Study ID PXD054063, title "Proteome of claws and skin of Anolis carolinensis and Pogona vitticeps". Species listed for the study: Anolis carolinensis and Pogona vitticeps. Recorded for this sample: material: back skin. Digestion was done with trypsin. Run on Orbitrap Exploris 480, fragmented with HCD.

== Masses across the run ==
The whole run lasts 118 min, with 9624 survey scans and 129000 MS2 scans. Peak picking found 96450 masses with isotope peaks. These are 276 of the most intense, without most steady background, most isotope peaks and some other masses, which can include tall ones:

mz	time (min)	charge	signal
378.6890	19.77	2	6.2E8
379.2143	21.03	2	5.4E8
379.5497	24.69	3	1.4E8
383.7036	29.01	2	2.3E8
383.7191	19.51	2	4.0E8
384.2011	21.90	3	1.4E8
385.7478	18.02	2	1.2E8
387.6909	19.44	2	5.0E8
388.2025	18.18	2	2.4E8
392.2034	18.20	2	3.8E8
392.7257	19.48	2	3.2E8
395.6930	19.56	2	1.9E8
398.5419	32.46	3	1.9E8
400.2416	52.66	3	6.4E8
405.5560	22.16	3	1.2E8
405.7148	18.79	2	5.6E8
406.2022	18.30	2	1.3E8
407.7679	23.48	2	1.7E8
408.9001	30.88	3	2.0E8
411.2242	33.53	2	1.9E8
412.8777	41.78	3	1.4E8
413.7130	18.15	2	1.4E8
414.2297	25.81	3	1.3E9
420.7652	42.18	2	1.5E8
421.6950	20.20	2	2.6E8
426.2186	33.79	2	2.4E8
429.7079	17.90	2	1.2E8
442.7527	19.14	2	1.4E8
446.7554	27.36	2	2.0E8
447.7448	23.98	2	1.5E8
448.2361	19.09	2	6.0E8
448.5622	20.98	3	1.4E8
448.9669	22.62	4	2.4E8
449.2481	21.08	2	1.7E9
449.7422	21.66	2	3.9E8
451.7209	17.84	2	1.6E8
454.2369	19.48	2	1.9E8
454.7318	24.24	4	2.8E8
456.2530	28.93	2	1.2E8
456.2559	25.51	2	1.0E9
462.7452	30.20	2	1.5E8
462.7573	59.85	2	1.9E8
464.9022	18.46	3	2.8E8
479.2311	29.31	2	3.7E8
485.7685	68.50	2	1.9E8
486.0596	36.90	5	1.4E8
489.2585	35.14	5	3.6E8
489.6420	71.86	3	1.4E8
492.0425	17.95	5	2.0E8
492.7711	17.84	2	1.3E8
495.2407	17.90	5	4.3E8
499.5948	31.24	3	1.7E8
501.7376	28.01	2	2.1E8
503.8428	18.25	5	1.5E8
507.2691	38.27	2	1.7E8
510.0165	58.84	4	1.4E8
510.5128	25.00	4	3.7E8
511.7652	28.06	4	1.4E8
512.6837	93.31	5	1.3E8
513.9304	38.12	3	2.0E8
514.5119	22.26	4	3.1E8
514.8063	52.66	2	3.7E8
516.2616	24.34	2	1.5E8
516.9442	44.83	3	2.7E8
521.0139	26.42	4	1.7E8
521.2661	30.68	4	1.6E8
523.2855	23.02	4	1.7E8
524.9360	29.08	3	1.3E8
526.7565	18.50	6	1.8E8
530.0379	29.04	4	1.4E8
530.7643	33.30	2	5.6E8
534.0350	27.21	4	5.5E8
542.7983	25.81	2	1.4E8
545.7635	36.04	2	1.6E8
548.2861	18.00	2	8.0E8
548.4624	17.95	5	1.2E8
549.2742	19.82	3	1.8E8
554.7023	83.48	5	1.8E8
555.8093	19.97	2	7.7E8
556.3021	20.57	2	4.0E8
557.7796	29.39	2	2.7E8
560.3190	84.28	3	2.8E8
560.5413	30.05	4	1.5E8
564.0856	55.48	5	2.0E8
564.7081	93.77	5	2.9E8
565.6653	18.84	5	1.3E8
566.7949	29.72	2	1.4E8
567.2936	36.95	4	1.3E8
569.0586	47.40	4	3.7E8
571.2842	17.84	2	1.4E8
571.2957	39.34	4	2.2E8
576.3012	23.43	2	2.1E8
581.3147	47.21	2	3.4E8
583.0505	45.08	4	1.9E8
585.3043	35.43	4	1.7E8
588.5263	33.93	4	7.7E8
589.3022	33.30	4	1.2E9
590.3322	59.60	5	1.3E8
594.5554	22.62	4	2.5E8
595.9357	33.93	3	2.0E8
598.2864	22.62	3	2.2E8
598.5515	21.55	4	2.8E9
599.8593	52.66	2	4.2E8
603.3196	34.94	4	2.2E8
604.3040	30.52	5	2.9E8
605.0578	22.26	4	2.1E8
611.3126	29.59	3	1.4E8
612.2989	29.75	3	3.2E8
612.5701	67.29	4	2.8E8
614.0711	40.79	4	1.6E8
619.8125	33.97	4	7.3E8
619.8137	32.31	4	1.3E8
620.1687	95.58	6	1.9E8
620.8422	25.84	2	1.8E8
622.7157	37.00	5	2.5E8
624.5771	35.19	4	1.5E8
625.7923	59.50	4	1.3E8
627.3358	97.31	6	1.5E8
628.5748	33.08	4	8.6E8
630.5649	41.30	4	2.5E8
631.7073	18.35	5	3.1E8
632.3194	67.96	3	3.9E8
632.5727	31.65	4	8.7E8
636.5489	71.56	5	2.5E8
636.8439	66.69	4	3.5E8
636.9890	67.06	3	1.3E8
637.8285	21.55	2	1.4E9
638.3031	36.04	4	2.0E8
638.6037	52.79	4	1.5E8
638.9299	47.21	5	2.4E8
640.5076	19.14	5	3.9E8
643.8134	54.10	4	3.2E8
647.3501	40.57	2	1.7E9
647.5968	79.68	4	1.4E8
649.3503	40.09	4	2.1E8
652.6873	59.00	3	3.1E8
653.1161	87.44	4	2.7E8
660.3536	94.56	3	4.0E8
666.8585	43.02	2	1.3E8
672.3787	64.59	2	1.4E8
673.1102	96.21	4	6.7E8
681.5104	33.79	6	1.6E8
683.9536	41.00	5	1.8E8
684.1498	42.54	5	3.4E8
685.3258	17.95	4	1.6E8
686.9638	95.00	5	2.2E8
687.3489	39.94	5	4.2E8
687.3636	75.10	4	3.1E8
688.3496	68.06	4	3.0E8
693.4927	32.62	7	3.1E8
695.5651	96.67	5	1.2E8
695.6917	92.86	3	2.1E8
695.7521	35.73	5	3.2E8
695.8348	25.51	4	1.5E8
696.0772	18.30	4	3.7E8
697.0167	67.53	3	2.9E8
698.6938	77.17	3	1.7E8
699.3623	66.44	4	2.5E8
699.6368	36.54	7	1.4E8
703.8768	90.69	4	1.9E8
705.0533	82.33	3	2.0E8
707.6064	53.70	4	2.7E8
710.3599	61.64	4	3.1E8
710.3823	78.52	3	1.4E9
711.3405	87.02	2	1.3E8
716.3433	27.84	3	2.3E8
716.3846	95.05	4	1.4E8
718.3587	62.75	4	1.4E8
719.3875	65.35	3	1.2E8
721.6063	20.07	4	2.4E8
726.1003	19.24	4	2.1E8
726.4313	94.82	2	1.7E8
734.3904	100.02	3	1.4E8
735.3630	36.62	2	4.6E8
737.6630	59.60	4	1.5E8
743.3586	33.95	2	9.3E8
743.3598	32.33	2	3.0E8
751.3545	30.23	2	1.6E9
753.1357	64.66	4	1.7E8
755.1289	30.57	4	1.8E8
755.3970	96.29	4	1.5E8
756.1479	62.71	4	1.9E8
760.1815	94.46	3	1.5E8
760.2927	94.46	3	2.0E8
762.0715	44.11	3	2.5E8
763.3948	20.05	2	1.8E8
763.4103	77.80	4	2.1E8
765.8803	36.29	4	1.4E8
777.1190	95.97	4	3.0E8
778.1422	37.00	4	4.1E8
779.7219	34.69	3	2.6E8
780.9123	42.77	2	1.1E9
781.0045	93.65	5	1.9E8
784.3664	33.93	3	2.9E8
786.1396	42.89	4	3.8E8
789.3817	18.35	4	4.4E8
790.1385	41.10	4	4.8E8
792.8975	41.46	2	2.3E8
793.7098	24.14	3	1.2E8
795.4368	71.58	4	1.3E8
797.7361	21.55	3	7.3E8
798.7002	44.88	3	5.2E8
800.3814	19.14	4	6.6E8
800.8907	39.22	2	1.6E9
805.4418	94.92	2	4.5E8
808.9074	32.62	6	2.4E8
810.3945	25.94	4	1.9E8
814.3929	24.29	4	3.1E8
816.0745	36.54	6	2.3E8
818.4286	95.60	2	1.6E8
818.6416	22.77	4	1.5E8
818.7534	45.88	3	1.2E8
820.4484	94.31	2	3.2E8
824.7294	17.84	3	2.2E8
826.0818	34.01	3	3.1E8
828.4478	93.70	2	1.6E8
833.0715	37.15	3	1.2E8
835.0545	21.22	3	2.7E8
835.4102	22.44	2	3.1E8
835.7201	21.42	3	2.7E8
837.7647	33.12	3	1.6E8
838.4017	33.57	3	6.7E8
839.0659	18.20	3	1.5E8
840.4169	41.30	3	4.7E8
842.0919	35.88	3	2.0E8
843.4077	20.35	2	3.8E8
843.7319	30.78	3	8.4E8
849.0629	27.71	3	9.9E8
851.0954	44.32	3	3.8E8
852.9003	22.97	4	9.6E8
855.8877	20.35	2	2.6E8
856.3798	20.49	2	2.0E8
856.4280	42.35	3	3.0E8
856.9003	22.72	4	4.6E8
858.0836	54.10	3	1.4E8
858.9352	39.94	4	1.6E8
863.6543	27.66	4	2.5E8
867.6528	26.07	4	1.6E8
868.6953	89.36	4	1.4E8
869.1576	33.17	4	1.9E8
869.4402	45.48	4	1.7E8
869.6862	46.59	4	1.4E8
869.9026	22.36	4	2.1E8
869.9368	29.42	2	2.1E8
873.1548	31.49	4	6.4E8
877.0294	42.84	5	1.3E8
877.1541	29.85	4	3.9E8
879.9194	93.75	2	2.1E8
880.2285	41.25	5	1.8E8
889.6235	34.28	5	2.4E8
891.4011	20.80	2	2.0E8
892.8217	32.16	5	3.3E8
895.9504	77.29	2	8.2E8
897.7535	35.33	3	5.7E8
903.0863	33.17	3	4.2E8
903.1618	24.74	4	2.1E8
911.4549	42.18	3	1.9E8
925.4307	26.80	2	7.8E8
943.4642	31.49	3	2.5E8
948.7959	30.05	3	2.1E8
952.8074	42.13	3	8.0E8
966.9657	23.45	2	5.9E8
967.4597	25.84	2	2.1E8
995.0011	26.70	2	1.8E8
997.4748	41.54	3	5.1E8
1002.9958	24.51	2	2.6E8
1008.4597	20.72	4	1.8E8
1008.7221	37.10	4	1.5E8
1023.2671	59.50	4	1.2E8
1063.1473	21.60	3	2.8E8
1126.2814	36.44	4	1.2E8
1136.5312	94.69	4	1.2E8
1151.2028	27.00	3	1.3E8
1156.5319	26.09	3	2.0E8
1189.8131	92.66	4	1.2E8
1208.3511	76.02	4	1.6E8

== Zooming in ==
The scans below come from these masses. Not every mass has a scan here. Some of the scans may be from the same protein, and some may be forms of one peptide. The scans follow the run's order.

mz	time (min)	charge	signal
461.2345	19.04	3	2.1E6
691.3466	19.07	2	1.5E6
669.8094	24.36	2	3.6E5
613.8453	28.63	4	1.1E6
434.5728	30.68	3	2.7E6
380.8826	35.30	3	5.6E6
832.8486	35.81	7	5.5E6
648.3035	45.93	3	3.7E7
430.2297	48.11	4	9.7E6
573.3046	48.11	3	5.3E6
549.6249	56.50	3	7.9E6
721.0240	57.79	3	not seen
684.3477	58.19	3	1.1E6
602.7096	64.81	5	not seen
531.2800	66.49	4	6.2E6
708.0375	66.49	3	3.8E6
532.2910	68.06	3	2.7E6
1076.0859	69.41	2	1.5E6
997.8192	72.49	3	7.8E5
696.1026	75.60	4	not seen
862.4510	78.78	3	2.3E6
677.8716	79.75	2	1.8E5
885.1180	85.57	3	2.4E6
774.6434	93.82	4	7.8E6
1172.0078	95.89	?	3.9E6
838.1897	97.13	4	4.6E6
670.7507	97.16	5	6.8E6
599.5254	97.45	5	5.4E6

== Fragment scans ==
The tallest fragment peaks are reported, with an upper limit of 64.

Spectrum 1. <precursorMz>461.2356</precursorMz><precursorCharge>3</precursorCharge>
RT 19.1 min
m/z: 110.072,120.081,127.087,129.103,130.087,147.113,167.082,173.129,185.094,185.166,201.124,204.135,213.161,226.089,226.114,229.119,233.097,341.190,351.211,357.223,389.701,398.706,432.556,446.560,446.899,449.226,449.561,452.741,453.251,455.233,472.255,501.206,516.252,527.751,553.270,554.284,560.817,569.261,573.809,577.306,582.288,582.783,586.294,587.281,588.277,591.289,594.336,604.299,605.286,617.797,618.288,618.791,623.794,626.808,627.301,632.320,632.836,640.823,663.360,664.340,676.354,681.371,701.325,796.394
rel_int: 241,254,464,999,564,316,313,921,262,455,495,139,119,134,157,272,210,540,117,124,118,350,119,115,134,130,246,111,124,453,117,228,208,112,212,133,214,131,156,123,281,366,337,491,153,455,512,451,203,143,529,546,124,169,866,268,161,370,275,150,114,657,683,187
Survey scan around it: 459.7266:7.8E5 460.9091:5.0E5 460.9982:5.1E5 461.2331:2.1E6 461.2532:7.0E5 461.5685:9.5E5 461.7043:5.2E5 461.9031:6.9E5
Matched peaks: 147.11 (y1); 204.14 (y2); 594.34 (y5); 681.37 (y6); 341.19 (y6^2); 455.23 (y8^2); 640.82 (y11^2); 587.28 (b5); 701.33 (b6); 516.25 (b9^2); 618.29 (b11^2); 129.10 (y1-H2O); 130.09 (y1-NH3); 577.31 (y5-NH3); 663.36 (y6-H2O); 664.34 (y6-NH3); 389.70 (y7-NH3^2); 632.32 (y11-NH3^2); 185.09 (b2-H2O); 120.08 (Imm-F); 618.79 (b11^2 isotope)
Candidate peptides: {"TTRNNNSSRFGK": "90%"}
From: a variant or close relative of Myosin-4-like (LOC110075058, A0ABM5FMB9)

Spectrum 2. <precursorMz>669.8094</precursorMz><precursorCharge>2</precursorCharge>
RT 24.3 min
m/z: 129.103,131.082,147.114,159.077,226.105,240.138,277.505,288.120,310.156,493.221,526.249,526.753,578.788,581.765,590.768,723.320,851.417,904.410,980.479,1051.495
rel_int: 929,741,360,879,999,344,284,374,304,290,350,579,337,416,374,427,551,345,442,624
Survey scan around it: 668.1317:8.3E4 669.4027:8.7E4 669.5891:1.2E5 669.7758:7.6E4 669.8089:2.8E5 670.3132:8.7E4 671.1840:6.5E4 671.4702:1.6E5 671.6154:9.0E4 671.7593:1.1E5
Matched peaks: 147.11 (y1); 723.32 (y6); 851.42 (y7); 1051.50 (y9); 526.25 (y9^2); 590.77 (y10^2); 159.08 (b2); 288.12 (b3); 129.10 (y1-H2O); 581.77 (y10-H2O^2); 131.08 (a2)
Candidate peptides: {"SAEAEKEMANMK": "90%"}
From: a variant or close relative of Myosin-4-like (LOC110075058, A0ABM5FMB9)

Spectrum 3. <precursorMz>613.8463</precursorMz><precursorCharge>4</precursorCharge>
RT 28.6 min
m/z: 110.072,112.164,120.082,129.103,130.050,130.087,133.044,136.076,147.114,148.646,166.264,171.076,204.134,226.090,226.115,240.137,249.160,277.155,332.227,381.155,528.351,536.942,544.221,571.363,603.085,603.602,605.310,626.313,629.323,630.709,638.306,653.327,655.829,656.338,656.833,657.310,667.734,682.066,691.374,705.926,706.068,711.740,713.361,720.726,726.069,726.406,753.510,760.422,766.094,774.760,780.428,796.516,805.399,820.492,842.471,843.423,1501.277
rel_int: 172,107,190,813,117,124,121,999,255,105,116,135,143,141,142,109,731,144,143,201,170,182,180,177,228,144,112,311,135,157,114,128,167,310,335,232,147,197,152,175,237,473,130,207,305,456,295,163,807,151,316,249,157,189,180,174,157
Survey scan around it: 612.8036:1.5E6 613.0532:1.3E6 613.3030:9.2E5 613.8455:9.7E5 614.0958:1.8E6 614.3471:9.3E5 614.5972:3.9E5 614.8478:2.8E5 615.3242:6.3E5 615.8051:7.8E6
Matched peaks: 147.11 (y1); 204.13 (y2); 332.23 (y3); 528.35 (y5); 796.52 (y7); 705.93 (y12^2); 726.07 (y19^3); 780.43 (y20^3); 277.16 (b2); 657.31 (b5); 129.10 (y1-H2O); 130.09 (y1-NH3); 249.16 (a2); 381.16 (internal DQH); 110.07 (Imm-H); 120.08 (Imm-F); 136.08 (Imm-Y); 726.41 (y19^3 isotope)
Candidate peptides: {"LYDQHIGKSPNFQKPK[Carbamyl]PVKGK": "15%", "LYDQHIGKSPNFQK[Carbamyl]PKPVKGK": "15%", "other": "70%"}
From: a variant or close relative of Myosin-4-like (LOC110075058, A0ABM5FMB9), if the peptide is right

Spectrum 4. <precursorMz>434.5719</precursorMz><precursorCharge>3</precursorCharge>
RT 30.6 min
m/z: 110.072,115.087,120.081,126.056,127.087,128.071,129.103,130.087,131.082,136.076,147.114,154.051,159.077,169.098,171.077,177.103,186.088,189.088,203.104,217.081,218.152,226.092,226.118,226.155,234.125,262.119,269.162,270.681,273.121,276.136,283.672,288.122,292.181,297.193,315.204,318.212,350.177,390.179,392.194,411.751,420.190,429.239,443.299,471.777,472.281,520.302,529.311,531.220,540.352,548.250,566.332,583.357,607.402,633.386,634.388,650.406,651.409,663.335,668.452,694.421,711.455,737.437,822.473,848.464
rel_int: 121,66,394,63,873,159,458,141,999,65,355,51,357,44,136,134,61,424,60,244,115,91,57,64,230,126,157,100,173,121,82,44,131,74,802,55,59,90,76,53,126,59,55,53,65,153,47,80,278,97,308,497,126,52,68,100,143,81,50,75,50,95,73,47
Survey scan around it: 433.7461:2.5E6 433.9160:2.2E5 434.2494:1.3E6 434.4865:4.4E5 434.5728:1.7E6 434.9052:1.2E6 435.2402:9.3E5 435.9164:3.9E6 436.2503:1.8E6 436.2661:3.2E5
Matched peaks: no ion series assigned
Candidate peptides: none found

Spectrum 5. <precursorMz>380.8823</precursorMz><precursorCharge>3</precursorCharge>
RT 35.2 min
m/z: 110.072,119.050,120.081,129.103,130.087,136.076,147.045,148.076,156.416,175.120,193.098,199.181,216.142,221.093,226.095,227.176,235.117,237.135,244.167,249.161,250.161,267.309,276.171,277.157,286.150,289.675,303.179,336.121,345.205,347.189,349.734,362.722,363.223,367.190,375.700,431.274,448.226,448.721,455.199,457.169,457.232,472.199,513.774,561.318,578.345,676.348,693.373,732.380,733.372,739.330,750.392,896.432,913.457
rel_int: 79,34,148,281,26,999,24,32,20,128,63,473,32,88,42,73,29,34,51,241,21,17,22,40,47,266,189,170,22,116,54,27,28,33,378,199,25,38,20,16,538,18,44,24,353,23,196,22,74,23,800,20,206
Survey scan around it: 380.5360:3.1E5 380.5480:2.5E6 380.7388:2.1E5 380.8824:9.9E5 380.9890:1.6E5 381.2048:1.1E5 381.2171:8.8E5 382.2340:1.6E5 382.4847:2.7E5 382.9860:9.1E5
Matched peaks: 175.12 (y1); 303.18 (y2); 431.27 (y3); 216.14 (y3^2); 578.35 (y4); 289.68 (y4^2); 693.37 (y5); 347.19 (y5^2); 750.39 (y6); 375.70 (y6^2); 913.46 (y7); 457.23 (y7^2); 513.77 (y8^2); 227.18 (b2); 286.15 (y2-NH3); 561.32 (y4-NH3); 676.35 (y5-NH3); 732.38 (y6-H2O); 733.37 (y6-NH3); 367.19 (y6-NH3^2); 896.43 (y7-NH3); 448.23 (y7-H2O^2); 448.72 (y7-NH3^2); 199.18 (a2); 193.10 (internal YG-CO); 221.09 (internal YG); 249.16 (internal IY-CO); 276.17 (internal FK); 277.16 (internal IY); 336.12 (internal YGD); 120.08 (Imm-F); 136.08 (Imm-Y)
Candidate peptides: {"IIYGDFKQR picked at isotope +1": "50%", "ILYGDFKQR picked at isotope +1": "50%"}
From: a variant or close relative of Myosin-4-like (LOC110075058, A0ABM5FMB9)

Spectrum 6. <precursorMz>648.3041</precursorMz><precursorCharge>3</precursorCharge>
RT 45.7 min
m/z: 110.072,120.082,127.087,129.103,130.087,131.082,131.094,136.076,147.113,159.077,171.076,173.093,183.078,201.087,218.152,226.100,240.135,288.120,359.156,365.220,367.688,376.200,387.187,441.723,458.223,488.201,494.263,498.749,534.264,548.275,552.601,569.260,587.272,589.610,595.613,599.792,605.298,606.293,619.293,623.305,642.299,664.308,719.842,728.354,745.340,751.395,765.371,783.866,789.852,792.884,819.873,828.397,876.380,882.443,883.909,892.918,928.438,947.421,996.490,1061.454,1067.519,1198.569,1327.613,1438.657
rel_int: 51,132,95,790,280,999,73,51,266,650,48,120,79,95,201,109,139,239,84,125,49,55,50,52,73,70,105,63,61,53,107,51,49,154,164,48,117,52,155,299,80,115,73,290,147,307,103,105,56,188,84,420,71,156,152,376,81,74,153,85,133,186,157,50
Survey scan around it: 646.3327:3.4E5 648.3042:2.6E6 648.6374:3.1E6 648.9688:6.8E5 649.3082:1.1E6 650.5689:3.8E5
Compared with scan 2, the neutral mass is about 604.29 Da heavier. The peaks in common include scan 2's b2, b3 and y1. Shifted by that mass, divided by the ion's charge: that scan's y6 to 1327.61 (y11 here), y9^2 to 828.40 (y14^2 here), y10^2 to 892.92 (y15^2 here).
Matched peaks: 147.11 (y1); 218.15 (y2); 365.22 (y3); 494.26 (y4); 623.31 (y5); 751.40 (y6); 376.20 (y6^2); 882.44 (y7); 441.72 (y7^2); 996.49 (y8); 498.75 (y8^2); 1067.52 (y9); 534.26 (y9^2); 1198.57 (y10); 599.79 (y10^2); 1327.61 (y11); 664.31 (y11^2); 728.35 (y12^2); 792.88 (y13^2); 828.40 (y14^2); 552.60 (y14^3); 892.92 (y15^2); 595.61 (y15^3); 928.44 (y16^2); 619.29 (y16^3); 159.08 (b2); 288.12 (b3); 359.16 (b4); 488.20 (b5); 745.34 (b7); 876.38 (b8); 947.42 (b9); 1061.45 (b10); 789.85 (b14^2); 129.10 (y1-H2O); 130.09 (y1-NH3); 605.30 (y5-H2O); 367.69 (y6-NH3^2); 1438.66 (y12-NH3); 719.84 (y12-NH3^2); 783.87 (y13-H2O^2); 819.87 (y14-NH3^2); 883.91 (y15-H2O^2); 131.08 (a2); 642.30 (p-H2O^3); 173.09 (internal AE-CO); 183.08 (internal AE-H2O); 201.09 (internal AE); 387.19 (internal EKE); 120.08 (Imm-F)
Candidate peptides: {"SAEAEKEMANMKEEFAK": "99%"}
From: a variant or close relative of Myosin-4-like (LOC110075058, A0ABM5FMB9)

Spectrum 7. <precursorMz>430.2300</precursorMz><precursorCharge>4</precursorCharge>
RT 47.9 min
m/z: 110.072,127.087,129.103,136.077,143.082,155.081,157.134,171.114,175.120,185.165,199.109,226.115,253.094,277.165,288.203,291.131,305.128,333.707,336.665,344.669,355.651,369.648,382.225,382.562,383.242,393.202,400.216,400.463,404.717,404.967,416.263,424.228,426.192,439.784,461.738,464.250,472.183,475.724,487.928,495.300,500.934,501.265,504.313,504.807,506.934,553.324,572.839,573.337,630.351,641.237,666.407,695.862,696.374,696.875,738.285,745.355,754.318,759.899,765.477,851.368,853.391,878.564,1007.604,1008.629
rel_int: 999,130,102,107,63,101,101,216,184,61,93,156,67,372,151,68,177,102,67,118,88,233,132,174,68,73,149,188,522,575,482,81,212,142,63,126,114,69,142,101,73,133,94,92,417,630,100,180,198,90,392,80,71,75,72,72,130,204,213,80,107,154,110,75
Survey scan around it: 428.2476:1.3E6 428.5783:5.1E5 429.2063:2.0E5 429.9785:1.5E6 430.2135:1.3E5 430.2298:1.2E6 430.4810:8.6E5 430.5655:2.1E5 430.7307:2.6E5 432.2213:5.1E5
Matched peaks: 175.12 (y1); 288.20 (y2); 416.26 (y3); 553.32 (y4); 277.17 (y4^2); 666.41 (y5); 333.71 (y5^2); 765.48 (y6); 383.24 (y6^2); 878.56 (y7); 439.78 (y7^2); 1007.60 (y8); 572.84 (y9^2); 382.23 (y9^3); 630.35 (y10^2); 695.86 (y11^2); 464.25 (y11^3); 487.93 (y12^3); 759.90 (y13^2); 506.93 (y13^3); 404.72 (y14^4); 199.11 (b2); 355.65 (b7^2); 495.30 (y8-H2O^2); 171.11 (a2); 127.09 (internal PG-CO); 155.08 (internal PG); 253.09 (internal DH); 110.07 (Imm-H); 382.56 (y9^3 isotope); 404.97 (y14^4 isotope); 573.34 (y9^2 isotope)
Candidate peptides: {"TPGAMDHELVLHQLR picked at isotope +1": "99%"}
From: a variant or close relative of Myosin-4-like (LOC110075058, A0ABM5FMB9)

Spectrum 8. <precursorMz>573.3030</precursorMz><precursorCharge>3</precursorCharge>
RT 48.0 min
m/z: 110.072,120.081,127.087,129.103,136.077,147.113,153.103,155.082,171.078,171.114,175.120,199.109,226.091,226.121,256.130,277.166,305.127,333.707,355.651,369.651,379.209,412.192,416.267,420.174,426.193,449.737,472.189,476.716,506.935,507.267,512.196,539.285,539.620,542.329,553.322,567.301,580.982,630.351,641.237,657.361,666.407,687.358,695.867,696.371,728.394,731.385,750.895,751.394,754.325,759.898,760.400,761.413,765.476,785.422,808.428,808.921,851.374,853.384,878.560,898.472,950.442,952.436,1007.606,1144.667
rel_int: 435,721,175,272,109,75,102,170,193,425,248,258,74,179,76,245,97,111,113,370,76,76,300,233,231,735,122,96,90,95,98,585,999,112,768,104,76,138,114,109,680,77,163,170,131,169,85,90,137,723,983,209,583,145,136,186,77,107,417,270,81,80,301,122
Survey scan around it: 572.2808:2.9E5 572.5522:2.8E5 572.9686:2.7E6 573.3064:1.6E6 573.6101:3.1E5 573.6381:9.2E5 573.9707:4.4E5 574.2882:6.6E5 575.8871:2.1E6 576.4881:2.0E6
Matched peaks: 175.12 (y1); 416.27 (y3); 553.32 (y4); 277.17 (y4^2); 666.41 (y5); 333.71 (y5^2); 765.48 (y6); 878.56 (y7); 1007.61 (y8); 1144.67 (y9); 630.35 (y10^2); 695.87 (y11^2); 731.39 (y12^2); 759.90 (y13^2); 506.94 (y13^3); 808.43 (y14^2); 539.29 (y14^3); 199.11 (b2); 256.13 (b3); 355.65 (b7^2); 420.17 (b8^2); 952.44 (b9); 476.72 (b9^2); 687.36 (y11-NH3^2); 750.90 (y13-H2O^2); 751.39 (y13-NH3^2); 171.11 (a2); 567.30 (p-NH3^3); 127.09 (internal PG-CO); 155.08 (internal PG); 226.12 (internal PGA); 379.21 (internal LHQ); 472.19 (internal PGAMD); 110.07 (Imm-H); 507.27 (y13^3 isotope); 539.62 (y14^3 isotope); 696.37 (y11^2 isotope); 760.40 (y13^2 isotope)
Candidate peptides: {"TPGAMDHELVLHQLR picked at isotope +1": "99%"}
From: a variant or close relative of Myosin-4-like (LOC110075058, A0ABM5FMB9)

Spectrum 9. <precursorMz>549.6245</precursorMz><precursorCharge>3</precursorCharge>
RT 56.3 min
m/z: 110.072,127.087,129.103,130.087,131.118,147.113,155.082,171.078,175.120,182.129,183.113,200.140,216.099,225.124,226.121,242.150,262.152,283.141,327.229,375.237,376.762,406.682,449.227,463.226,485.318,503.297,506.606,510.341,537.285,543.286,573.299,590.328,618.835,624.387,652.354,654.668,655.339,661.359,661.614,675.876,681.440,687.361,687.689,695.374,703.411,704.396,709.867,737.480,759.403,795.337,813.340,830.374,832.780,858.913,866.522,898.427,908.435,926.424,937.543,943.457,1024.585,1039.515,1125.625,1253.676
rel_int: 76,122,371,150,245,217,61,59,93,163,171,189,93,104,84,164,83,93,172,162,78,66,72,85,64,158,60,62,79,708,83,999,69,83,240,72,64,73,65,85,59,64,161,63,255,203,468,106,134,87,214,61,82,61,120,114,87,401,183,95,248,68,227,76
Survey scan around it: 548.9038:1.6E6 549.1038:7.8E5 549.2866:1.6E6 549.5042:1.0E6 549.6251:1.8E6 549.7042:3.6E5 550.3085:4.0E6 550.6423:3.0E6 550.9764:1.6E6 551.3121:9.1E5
Matched peaks: 175.12 (y1); 262.15 (y2); 375.24 (y3); 503.30 (y4); 590.33 (y5); 703.41 (y6); 652.35 (y11^2); 709.87 (y12^2); 759.40 (y13^2); 506.61 (y13^3); 830.37 (b7); 943.46 (b8); 573.30 (y5-NH3); 813.34 (b7-NH3); 406.68 (b7-H2O^2); 926.42 (b8-NH3); 463.23 (b8-H2O^2); 1039.52 (b9-NH3); 200.14 (a2); 543.29 (p-H2O^3); 216.10 (internal SQ); 242.15 (internal QL)
Candidate peptides: {"QVDERDSLISQLSR picked at isotope +1": "99%"}
From: a variant or close relative of Myosin-4-like (LOC110075058, A0ABM5FMB9)

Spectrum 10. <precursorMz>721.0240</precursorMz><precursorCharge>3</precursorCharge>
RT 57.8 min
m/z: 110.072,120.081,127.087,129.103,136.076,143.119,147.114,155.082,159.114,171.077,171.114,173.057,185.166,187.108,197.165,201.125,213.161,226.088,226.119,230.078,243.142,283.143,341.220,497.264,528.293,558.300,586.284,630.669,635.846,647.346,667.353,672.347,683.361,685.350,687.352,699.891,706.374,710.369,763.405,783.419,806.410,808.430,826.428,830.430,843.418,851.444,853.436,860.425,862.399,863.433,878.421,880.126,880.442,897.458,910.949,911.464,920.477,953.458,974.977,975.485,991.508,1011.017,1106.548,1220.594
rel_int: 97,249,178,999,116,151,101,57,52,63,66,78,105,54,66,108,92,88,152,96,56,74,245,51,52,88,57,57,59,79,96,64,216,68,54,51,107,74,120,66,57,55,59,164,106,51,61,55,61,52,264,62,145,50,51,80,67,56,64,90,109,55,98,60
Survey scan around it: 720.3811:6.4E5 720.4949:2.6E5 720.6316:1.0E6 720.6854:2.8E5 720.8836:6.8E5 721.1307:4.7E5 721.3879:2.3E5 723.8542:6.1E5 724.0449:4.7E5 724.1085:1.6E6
Matched peaks: 147.11 (y1); 341.22 (y3); 171.11 (y3^2); 683.36 (y6); 830.43 (y7); 173.06 (b2); 230.08 (b3); 129.10 (y1-H2O); 120.08 (Imm-F)
Candidate peptides: {"DGGDTVTVKDDQVFPMNPPK picked at isotope +1": "80%", "other": "20%"}
From: a variant or close relative of Myosin-4-like (LOC110075058, A0ABM5FMB9), if the peptide is right

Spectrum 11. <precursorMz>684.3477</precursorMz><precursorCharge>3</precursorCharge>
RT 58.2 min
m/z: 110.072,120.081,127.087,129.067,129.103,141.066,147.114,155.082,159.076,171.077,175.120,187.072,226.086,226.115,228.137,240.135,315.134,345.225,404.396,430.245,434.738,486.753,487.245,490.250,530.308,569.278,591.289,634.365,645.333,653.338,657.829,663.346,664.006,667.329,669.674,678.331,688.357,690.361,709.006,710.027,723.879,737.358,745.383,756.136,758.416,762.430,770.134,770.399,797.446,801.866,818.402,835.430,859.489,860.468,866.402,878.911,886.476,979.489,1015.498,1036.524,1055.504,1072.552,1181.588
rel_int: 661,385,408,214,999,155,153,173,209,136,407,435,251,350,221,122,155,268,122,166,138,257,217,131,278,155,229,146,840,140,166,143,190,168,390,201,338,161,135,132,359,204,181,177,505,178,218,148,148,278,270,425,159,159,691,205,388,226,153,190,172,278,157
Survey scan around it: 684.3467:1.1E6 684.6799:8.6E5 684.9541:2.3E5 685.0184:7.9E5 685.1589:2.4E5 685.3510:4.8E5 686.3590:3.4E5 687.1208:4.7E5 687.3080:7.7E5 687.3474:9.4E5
Matched peaks: 175.12 (y1); 530.31 (y4); 645.33 (y5); 758.42 (y6); 886.48 (y7); 1072.55 (y9); 657.83 (y11^2); 737.36 (b7); 866.40 (b8); 979.49 (b9); 490.25 (b9^2); 1036.52 (b10); 434.74 (y7-H2O^2); 1055.50 (y9-NH3); 678.33 (p-H2O^3); 110.07 (Imm-H)
Candidate peptides: {"KHADS[Formyl]VAELGEQIDNLQR": "80%", "other": "20%"}
From: a variant or close relative of Myosin-4-like (LOC110075058, A0ABM5FMB9), if the peptide is right

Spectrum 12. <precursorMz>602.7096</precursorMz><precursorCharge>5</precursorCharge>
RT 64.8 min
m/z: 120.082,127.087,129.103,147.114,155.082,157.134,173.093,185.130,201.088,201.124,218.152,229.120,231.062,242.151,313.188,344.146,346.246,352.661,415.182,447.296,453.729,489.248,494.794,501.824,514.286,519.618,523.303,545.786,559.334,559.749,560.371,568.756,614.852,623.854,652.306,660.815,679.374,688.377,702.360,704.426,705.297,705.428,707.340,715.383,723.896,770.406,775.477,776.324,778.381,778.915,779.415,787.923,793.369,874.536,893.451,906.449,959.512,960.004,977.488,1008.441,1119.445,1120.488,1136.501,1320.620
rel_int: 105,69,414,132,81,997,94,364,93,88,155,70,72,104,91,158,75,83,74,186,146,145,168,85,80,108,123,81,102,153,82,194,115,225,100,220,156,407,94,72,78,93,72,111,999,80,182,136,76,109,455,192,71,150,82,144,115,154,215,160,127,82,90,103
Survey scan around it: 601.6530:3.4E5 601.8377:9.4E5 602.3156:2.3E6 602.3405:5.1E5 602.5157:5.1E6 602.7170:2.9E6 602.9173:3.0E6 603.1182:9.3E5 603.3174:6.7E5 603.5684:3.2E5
Matched peaks: 623.85 (y11^2); 688.38 (y12^2); 723.90 (y13^2); 787.92 (y14^2); 185.13 (b2); 313.19 (b3); 778.38 (b7); 906.45 (b8); 453.73 (b8^2); 977.49 (b9); 489.25 (b9^2); 545.79 (b10^2); 1320.62 (b12); 660.82 (b12^2); 715.38 (y13-NH3^2); 778.92 (y14-H2O^2); 893.45 (y16-NH3^2); 652.31 (b12-NH3^2); 157.13 (a2); 344.15 (internal LDD); 415.18 (internal ALDD); 779.42 (y14-H2O^2 isotope)
Candidate peptides: {"ALQEAHQQALDDLQAEEDKANTLTKAR picked at isotope +2": "85%", "other": "15%"}
From: a variant or close relative of Myosin-4-like (LOC110075058, A0ABM5FMB9)

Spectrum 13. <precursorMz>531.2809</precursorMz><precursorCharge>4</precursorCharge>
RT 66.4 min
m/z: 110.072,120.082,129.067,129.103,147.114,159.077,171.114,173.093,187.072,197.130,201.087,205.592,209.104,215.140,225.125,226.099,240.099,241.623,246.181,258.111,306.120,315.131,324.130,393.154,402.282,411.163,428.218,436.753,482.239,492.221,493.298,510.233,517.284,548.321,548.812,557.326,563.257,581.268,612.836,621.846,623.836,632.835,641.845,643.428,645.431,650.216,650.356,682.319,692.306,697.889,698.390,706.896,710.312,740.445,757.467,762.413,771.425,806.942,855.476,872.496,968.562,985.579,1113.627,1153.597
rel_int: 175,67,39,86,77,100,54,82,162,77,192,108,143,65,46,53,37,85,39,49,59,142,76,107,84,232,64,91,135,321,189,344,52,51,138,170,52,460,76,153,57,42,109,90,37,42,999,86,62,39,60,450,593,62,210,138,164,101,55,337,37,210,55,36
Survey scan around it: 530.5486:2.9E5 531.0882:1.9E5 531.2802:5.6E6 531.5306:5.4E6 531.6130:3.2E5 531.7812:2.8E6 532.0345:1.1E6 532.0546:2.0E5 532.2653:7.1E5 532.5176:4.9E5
Matched peaks: 147.11 (y1); 246.18 (y2); 402.28 (y3); 643.43 (y5); 757.47 (y6); 872.50 (y7); 436.75 (y7^2); 985.58 (y8); 493.30 (y8^2); 1113.63 (y9); 557.33 (y9^2); 621.85 (y10^2); 650.36 (y11^2); 706.90 (y12^2); 771.43 (y13^2); 806.94 (y14^2); 209.10 (b2); 324.13 (b3); 411.16 (b4); 510.23 (b5); 581.27 (b6); 710.31 (b7); 129.10 (y1-H2O); 740.45 (y6-NH3); 855.48 (y7-NH3); 968.56 (y8-NH3); 548.32 (y9-H2O^2); 548.81 (y9-NH3^2); 612.84 (y10-H2O^2); 641.85 (y11-NH3^2); 697.89 (y12-H2O^2); 698.39 (y12-NH3^2); 762.41 (y13-H2O^2); 306.12 (b3-H2O); 393.15 (b4-H2O); 492.22 (b5-H2O); 563.26 (b6-H2O); 692.31 (b7-H2O); 482.24 (a5); 682.32 (a7); 159.08 (internal AD-CO); 171.11 (internal VA); 173.09 (internal AE-CO); 187.07 (internal AD); 201.09 (internal AE); 240.10 (internal EQ-H2O); 258.11 (internal EQ); 315.13 (internal GEQ); 428.22 (internal LGEQ); 110.07 (Imm-H)
Candidate peptides: {"HADSVAELGEQIDNLQRVK": "99%"}
From: a variant or close relative of Myosin-4-like (LOC110075058, A0ABM5FMB9)

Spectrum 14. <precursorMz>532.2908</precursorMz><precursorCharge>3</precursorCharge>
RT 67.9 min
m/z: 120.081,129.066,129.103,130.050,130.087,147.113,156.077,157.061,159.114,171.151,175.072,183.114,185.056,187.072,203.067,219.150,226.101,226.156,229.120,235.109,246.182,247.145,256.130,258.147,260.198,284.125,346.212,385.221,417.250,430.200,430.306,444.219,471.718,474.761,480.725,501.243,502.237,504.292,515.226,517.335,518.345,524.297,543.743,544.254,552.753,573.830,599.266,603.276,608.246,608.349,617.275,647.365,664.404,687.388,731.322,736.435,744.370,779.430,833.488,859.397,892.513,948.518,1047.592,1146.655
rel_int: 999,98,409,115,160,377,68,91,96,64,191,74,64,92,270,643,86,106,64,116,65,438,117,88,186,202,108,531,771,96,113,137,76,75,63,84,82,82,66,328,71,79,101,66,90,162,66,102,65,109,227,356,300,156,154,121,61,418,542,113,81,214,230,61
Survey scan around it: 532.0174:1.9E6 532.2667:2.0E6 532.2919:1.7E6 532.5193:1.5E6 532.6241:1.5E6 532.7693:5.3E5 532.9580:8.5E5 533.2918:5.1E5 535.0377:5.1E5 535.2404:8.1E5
Matched peaks: 147.11 (y1); 246.18 (y2); 608.35 (y5); 736.44 (y6); 833.49 (y7); 417.25 (y7^2); 948.52 (y8); 474.76 (y8^2); 1047.59 (y9); 524.30 (y9^2); 1146.66 (y10); 573.83 (y10^2); 647.37 (y11^2); 203.07 (b2); 129.10 (y1-H2O); 130.09 (y1-NH3); 185.06 (b2-H2O); 284.13 (b3-H2O); 175.07 (a2); 219.15 (internal VF-CO); 226.16 (internal PK); 235.11 (internal SF); 247.15 (internal VF); 346.21 (internal VFV); 687.39 (internal PKQSFV); 120.08 (Imm-F)
Candidate peptides: {"N[Deamidated]SVFVVDPKQSFVK": "90%"}
From: a variant or close relative of Myosin-4-like (LOC110075058, A0ABM5FMB9)

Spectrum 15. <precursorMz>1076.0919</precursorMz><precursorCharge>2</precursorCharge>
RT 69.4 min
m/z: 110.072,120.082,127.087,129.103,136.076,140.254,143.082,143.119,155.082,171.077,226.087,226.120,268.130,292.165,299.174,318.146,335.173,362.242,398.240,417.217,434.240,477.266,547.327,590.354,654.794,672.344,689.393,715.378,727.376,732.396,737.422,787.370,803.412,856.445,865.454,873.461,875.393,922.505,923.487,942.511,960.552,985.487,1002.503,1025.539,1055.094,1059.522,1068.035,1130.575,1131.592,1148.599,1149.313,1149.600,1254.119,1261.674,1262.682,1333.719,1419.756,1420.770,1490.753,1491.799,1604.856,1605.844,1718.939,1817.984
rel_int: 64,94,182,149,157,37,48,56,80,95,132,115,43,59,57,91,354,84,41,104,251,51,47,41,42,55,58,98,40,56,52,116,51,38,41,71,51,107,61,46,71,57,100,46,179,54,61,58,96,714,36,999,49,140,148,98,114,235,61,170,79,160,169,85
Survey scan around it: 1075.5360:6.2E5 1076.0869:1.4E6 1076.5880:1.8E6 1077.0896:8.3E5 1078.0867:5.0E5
Matched peaks: 362.24 (y3); 477.27 (y4); 590.35 (y5); 737.42 (y6); 922.51 (y8); 1148.60 (y10); 1261.67 (y11); 1419.76 (y13); 129.10 (y1-H2O); 299.17 (internal LNA); 672.34 (internal PEGQFI); 120.08 (Imm-F); 136.08 (Imm-Y); 1149.60 (y10 isotope); 1262.68 (y11 isotope); 1420.77 (y13 isotope)
Candidate peptides: {"YRILNASAIPEGQFIDSKK picked at isotope +1": "75%", "YRILN[Deamidated]ASAIPEGQFIDSKK": "25%"}
From: a variant or close relative of Myosin-4-like (LOC110075058, A0ABM5FMB9)

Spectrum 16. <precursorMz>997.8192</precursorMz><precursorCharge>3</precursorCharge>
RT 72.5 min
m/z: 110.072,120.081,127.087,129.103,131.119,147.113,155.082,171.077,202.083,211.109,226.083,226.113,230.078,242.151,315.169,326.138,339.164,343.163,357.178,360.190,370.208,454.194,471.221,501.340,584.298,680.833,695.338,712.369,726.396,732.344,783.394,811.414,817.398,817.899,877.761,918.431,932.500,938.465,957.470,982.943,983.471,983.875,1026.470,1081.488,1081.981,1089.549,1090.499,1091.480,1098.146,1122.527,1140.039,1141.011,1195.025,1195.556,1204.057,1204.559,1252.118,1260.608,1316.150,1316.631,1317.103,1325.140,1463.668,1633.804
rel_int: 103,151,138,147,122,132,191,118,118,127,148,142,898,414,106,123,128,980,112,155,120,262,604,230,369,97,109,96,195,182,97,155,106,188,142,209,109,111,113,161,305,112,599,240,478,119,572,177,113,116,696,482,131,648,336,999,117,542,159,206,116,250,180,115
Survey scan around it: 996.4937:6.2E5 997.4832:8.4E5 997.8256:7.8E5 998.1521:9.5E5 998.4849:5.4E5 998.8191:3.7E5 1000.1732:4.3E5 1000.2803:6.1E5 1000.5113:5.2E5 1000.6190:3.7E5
Matched peaks: 147.11 (y1); 501.34 (y4); 932.50 (y7); 1463.67 (y12); 732.34 (y12^2); 1633.80 (y14); 817.40 (y14^2); 918.43 (y16^2); 982.94 (y17^2); 1026.47 (y18^2); 1090.50 (y19^2); 1140.04 (y20^2); 1204.06 (y21^2); 1260.61 (y22^2); 230.08 (b2); 343.16 (b3); 471.22 (b4); 584.30 (b5); 712.37 (b6); 129.10 (y1-H2O); 1081.49 (y19-H2O^2); 1081.98 (y19-NH3^2); 1195.56 (y21-NH3^2); 326.14 (b3-NH3); 454.19 (b4-NH3); 695.34 (b6-NH3); 202.08 (a2); 315.17 (a3); 242.15 (internal LQ); 357.18 (internal DLQ); 370.21 (internal QLQ); 817.90 (y14^2 isotope); 1204.56 (y21^2 isotope)
Candidate peptides: {"NDLQLQVQSESDAVSDAEERC[Carbamidomethyl]DQLIK picked at isotope +1": "90%"}
From: a variant or close relative of Myosin-4-like (LOC110075058, A0ABM5FMB9)

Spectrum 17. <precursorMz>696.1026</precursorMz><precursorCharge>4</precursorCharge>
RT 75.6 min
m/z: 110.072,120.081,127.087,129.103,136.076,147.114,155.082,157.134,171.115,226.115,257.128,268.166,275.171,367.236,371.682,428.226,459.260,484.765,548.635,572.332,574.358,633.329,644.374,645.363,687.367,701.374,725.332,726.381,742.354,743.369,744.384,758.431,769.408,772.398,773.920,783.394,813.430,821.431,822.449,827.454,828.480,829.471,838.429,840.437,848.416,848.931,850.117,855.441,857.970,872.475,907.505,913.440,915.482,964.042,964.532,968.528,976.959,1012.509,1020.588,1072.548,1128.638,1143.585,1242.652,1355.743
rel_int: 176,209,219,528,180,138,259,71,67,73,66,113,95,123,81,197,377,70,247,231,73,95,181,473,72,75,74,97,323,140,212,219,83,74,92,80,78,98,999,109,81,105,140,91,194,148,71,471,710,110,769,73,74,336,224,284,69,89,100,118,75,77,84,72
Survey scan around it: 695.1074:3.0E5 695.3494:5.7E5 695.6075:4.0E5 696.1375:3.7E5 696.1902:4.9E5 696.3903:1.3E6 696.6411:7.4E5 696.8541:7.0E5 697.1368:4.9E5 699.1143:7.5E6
Matched peaks: 147.11 (y1); 275.17 (y2); 645.36 (y6); 758.43 (y7); 829.47 (y8); 633.33 (b5); 848.42 (b7); 726.38 (b12^2); 976.96 (b16^2); 129.10 (y1-H2O); 821.43 (y15-NH3^2); 226.12 (b2-H2O); 120.08 (Imm-F)
Candidate peptides: {"KDFEISQFQSKIEDEQALGAQ[Deamidated]LQK": "70%", "KDFEISQFQSKIEDEQALGAQLQ[Deamidated]K": "10%", "other": "20%"}
From: a variant or close relative of Myosin-4-like (LOC110075058, A0ABM5FMB9), if the peptide is right

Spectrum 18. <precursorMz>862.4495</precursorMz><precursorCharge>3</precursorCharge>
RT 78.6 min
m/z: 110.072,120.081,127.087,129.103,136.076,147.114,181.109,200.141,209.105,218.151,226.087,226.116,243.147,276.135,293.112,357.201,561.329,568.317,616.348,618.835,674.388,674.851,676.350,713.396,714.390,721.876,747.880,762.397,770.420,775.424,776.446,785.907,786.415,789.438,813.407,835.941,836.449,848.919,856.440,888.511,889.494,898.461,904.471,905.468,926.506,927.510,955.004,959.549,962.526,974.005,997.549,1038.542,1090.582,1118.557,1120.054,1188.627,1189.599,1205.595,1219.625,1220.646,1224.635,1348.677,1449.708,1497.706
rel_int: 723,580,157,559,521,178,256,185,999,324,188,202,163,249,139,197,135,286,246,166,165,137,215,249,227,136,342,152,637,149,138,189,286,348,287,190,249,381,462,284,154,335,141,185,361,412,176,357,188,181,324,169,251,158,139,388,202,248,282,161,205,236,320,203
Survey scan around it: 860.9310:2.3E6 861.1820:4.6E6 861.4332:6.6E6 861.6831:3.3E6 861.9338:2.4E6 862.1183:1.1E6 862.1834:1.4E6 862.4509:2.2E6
Matched peaks: 147.11 (y1); 218.15 (y2); 561.33 (y5); 676.35 (y6); 789.44 (y7); 888.51 (y8); 959.55 (y9); 1090.58 (y10); 1219.63 (y11); 1348.68 (y12); 1449.71 (y13); 1188.63 (y21^2); 209.11 (b2); 568.32 (b10^2); 618.84 (b11^2); 747.88 (b13^2); 813.41 (b14^2); 848.92 (b15^2); 898.46 (b16^2); 955.00 (b17^2); 129.10 (y1-H2O); 200.14 (y2-H2O); 762.40 (b7-H2O); 674.85 (b12-NH3^2); 1118.56 (b20-H2O^2); 181.11 (a2); 856.44 (p-NH3^3); 243.15 (internal NK); 110.07 (Imm-H)
Candidate peptides: {"HATENKVKNLTEEMAVLDETIAK picked at isotope +1": "99%"}
From: a variant or close relative of Myosin-4-like (LOC110075058, A0ABM5FMB9)

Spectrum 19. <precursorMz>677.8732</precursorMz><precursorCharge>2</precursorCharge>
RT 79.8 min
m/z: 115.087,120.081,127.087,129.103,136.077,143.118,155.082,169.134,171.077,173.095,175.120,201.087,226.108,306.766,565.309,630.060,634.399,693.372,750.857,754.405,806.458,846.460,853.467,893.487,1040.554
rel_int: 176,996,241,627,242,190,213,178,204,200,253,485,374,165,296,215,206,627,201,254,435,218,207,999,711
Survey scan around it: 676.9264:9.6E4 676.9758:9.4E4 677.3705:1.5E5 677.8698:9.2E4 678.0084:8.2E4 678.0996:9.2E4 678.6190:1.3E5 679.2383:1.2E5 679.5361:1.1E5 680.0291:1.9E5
Matched peaks: 175.12 (y1); 565.31 (y4); 693.37 (y5); 806.46 (y6); 893.49 (y7); 1040.55 (y8); 201.09 (b2); 173.10 (a2); 120.08 (Imm-F); 136.08 (Imm-Y)
Candidate peptides: {"EAIFSIQYNIR picked at isotope +1": "90%"}
From: a variant or close relative of Myosin-4-like (LOC110075058, A0ABM5FMB9)

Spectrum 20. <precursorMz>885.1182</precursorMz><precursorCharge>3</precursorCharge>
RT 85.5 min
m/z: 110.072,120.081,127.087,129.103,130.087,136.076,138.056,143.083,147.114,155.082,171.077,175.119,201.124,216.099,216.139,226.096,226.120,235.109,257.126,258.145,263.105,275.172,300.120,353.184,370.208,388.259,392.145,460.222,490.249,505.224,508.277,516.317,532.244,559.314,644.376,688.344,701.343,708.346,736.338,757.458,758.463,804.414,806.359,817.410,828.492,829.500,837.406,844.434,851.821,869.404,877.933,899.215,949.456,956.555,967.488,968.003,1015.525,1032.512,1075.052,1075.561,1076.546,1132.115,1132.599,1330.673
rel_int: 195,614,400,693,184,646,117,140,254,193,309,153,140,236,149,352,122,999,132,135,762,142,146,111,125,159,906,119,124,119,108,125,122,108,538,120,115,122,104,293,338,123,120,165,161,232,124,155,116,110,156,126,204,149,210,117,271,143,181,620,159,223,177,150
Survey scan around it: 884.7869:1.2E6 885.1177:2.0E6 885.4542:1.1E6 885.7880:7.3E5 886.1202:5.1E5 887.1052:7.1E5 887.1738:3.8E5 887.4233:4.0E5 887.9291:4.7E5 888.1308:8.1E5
Matched peaks: 147.11 (y1); 275.17 (y2); 388.26 (y3); 516.32 (y4); 644.38 (y6); 757.46 (y7); 828.49 (y8); 956.56 (y9); 263.11 (b2); 392.15 (b3); 505.22 (b4); 129.10 (y1-H2O); 130.09 (y1-NH3); 258.15 (y2-NH3); 235.11 (a2); 257.13 (internal GAQ); 370.21 (internal QLQ); 120.08 (Imm-F); 758.46 (y7 isotope); 829.50 (y8 isotope)
Candidate peptides: {"DFEISQFQSKIEDEQALGAQLQK picked at isotope +1": "80%", "DFEISQFQ[Deamidated]SKIEDEQALGAQLQK": "10%"}
From: a variant or close relative of Myosin-4-like (LOC110075058, A0ABM5FMB9)

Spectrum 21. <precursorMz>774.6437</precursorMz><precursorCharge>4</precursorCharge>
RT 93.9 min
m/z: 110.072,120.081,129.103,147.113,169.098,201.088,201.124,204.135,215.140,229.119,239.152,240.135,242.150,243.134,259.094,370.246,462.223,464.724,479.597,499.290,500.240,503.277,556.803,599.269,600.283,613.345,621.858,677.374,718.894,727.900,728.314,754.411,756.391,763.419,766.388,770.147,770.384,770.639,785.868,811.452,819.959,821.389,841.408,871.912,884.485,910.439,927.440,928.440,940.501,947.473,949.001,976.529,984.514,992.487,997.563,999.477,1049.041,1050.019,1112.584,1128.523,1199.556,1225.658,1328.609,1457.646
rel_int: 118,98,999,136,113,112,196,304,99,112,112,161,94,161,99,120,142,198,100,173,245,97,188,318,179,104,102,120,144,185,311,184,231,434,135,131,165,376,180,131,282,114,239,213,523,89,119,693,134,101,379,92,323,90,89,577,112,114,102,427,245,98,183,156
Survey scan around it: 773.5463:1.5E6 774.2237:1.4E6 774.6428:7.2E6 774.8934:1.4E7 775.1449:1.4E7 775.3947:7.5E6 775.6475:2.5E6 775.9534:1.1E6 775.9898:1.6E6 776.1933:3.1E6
Matched peaks: 147.11 (y1); 204.14 (y2); 462.22 (y4); 728.31 (y6); 841.41 (y7); 928.44 (y8); 464.72 (y8^2); 999.48 (y9); 500.24 (y9^2); 1128.52 (y10); 1199.56 (y11); 600.28 (y11^2); 1328.61 (y12); 1457.65 (y13); 785.87 (y14^2); 821.39 (y15^2); 871.91 (y16^2); 992.49 (y18^2); 370.25 (b3); 499.29 (b4); 756.39 (b6); 884.49 (b7); 997.56 (b8); 556.80 (b9^2); 613.35 (b10^2); 677.37 (b11^2); 727.90 (b12^2); 763.42 (b13^2); 819.96 (b14^2); 949.00 (b16^2); 984.51 (b17^2); 1049.04 (b18^2); 129.10 (y1-H2O); 910.44 (y8-H2O); 239.15 (b2-H2O); 240.14 (b2-NH3); 120.08 (b2-H2O^2); 718.89 (b12-H2O^2); 754.41 (b13-H2O^2); 811.45 (b14-NH3^2); 940.50 (b16-NH3^2); 770.15 (p-H2O^4); 770.38 (p-NH3^4); 201.09 (internal EA); 201.12 (internal SL); 215.14 (internal IE-CO); 229.12 (internal ID); 242.15 (internal QI); 243.13 (internal IE); 259.09 (internal EE); 110.07 (Imm-H); 770.64 (p-NH3^4 isotope)
Candidate peptides: {"KQIEQEKIDLQTALEEAEASLEHEEGK": "99%"}
From: a variant or close relative of Myosin-4-like (LOC110075058, A0ABM5FMB9)

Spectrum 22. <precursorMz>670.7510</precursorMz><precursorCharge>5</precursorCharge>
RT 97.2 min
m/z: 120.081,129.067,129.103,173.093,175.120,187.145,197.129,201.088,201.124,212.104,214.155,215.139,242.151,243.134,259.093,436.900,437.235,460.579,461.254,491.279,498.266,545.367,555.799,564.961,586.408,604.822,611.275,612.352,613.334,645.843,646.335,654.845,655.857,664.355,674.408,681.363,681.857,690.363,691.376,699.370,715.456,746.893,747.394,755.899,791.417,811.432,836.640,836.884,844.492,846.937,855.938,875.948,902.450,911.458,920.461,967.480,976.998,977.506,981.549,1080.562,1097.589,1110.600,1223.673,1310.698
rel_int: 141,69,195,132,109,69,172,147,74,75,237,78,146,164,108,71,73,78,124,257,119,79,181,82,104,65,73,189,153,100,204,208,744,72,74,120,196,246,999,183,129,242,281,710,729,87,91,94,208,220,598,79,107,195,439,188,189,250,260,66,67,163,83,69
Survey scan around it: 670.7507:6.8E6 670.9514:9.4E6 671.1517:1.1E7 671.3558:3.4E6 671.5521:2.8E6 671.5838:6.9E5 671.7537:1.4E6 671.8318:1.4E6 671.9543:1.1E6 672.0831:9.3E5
Matched peaks: 175.12 (y1); 586.41 (y5); 715.46 (y6); 844.49 (y7); 981.55 (y8); 491.28 (y8^2); 1110.60 (y9); 555.80 (y9^2); 1223.67 (y10); 612.35 (y10^2); 1310.70 (y11); 655.86 (y11^2); 691.38 (y12^2); 461.25 (y12^3); 791.42 (y14^2); 855.94 (y15^2); 977.00 (y17^2); 242.15 (b2); 1097.59 (b9); 613.33 (b10^2); 699.37 (b12^2); 920.46 (b16^2); 846.94 (y15-H2O^2); 611.28 (b5-NH3); 967.48 (b8-NH3); 1080.56 (b9-NH3); 604.82 (b10-NH3^2); 654.85 (b11-H2O^2); 690.36 (b12-H2O^2); 747.39 (b13-NH3^2); 811.43 (b14-H2O^2); 875.95 (b15-H2O^2); 911.46 (b16-H2O^2); 214.16 (a2); 173.09 (internal TA); 201.09 (internal EA); 201.12 (internal SL); 215.14 (internal IE-CO); 243.13 (internal IE); 259.09 (internal EE); 977.51 (y17^2 isotope)
Candidate peptides: {"QIEQEKIDLQTALEEAEASLEHEEGKILR": "99%"}
From: a variant or close relative of Myosin-4-like (LOC110075058, A0ABM5FMB9)

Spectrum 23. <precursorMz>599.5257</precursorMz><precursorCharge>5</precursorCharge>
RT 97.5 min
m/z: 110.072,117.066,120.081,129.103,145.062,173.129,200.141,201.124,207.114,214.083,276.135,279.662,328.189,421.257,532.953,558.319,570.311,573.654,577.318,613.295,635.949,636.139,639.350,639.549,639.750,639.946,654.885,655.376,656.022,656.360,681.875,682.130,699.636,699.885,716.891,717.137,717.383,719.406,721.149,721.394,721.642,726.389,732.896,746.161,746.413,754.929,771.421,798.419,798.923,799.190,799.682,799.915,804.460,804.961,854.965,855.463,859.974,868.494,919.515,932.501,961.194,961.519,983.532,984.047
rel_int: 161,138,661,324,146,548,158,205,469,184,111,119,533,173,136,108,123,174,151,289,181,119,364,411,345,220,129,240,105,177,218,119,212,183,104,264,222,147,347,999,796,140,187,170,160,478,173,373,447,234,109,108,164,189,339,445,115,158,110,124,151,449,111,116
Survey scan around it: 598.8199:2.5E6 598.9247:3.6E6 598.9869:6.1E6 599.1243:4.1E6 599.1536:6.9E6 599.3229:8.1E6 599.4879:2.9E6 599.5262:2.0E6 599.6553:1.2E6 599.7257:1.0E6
Matched peaks: 654.89 (y12^2); 719.41 (y13^2); 754.93 (y14^2); 804.46 (y15^2); 868.49 (y16^2); 983.53 (y18^2); 656.02 (y18^3); 613.30 (b5); 726.39 (b6); 129.10 (y1-H2O); 746.41 (y14-NH3^2); 859.97 (y16-NH3^2); 200.14 (a2); 110.07 (Imm-H); 656.36 (y18^3 isotope); 804.96 (y15^2 isotope)
Candidate peptides: {"NLQQEIADLTEQVAEGGKAIHELEKVK picked at isotope +3": "90%"}
From: a variant or close relative of Myosin-4-like (LOC110075058, A0ABM5FMB9)

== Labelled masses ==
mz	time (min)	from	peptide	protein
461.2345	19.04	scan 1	TTRNNNSSRFGK	a variant or close relative of Myosin-4-like (A0ABM5FMB9)
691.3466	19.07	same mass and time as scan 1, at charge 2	TTRNNNSSRFGK	a variant or close relative of Myosin-4-like (A0ABM5FMB9)
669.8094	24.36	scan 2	SAEAEKEMANMK	a variant or close relative of Myosin-4-like (A0ABM5FMB9)
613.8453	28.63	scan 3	LYDQHIGKSPNFQKPK[Carbamyl]PVKGK (only a guess)	a variant or close relative of Myosin-4-like (A0ABM5FMB9), if the peptide is right
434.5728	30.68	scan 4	unknown	-
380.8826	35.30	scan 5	IIYGDFKQR picked at isotope +1 (I or L uncertain)	a variant or close relative of Myosin-4-like (A0ABM5FMB9)
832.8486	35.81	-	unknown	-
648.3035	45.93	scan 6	SAEAEKEMANMKEEFAK	a variant or close relative of Myosin-4-like (A0ABM5FMB9)
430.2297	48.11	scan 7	TPGAMDHELVLHQLR picked at isotope +1	a variant or close relative of Myosin-4-like (A0ABM5FMB9)
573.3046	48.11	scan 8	TPGAMDHELVLHQLR picked at isotope +1	a variant or close relative of Myosin-4-like (A0ABM5FMB9)
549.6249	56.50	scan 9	QVDERDSLISQLSR picked at isotope +1	a variant or close relative of Myosin-4-like (A0ABM5FMB9)
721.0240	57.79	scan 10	DGGDTVTVKDDQVFPMNPPK picked at isotope +1 (uncertain)	a variant or close relative of Myosin-4-like (A0ABM5FMB9), if the peptide is right
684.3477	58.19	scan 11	KHADS[Formyl]VAELGEQIDNLQR (uncertain)	a variant or close relative of Myosin-4-like (A0ABM5FMB9), if the peptide is right
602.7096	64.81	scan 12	ALQEAHQQALDDLQAEEDKANTLTKAR picked at isotope +2	a variant or close relative of Myosin-4-like (A0ABM5FMB9)
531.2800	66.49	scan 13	HADSVAELGEQIDNLQRVK	a variant or close relative of Myosin-4-like (A0ABM5FMB9)
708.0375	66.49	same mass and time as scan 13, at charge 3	HADSVAELGEQIDNLQRVK	a variant or close relative of Myosin-4-like (A0ABM5FMB9)
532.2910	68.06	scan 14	N[Deamidated]SVFVVDPKQSFVK	a variant or close relative of Myosin-4-like (A0ABM5FMB9)
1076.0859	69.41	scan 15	YRILNASAIPEGQFIDSKK picked at isotope +1 (uncertain)	a variant or close relative of Myosin-4-like (A0ABM5FMB9)
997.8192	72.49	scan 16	NDLQLQVQSESDAVSDAEERC[Carbamidomethyl]DQLIK picked at isotope +1	a variant or close relative of Myosin-4-like (A0ABM5FMB9)
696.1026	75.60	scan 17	KDFEISQFQSKIEDEQALGAQ[Deamidated]LQK (uncertain)	a variant or close relative of Myosin-4-like (A0ABM5FMB9), if the peptide is right
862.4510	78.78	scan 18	HATENKVKNLTEEMAVLDETIAK picked at isotope +1	a variant or close relative of Myosin-4-like (A0ABM5FMB9)
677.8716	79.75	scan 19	EAIFSIQYNIR picked at isotope +1	a variant or close relative of Myosin-4-like (A0ABM5FMB9)
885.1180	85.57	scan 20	DFEISQFQSKIEDEQALGAQLQK picked at isotope +1 (uncertain)	a variant or close relative of Myosin-4-like (A0ABM5FMB9)
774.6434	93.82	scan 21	KQIEQEKIDLQTALEEAEASLEHEEGK	a variant or close relative of Myosin-4-like (A0ABM5FMB9)
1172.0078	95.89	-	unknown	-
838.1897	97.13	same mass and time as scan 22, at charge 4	QIEQEKIDLQTALEEAEASLEHEEGKILR	a variant or close relative of Myosin-4-like (A0ABM5FMB9)
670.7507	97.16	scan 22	QIEQEKIDLQTALEEAEASLEHEEGKILR	a variant or close relative of Myosin-4-like (A0ABM5FMB9)
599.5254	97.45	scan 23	NLQQEIADLTEQVAEGGKAIHELEKVK picked at isotope +3	a variant or close relative of Myosin-4-like (A0ABM5FMB9)

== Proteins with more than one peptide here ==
- Scans 1, 2, 5, 6, 7, 8, 9, 12, 13, 14, 15, 16, 18, 19, 20, 21, 22 and 23: 17 peptides of Myosin-4-like (LOC110075058, A0ABM5FMB9) or of its close relatives. Scans 3, 10, 11 and 17 may belong here too.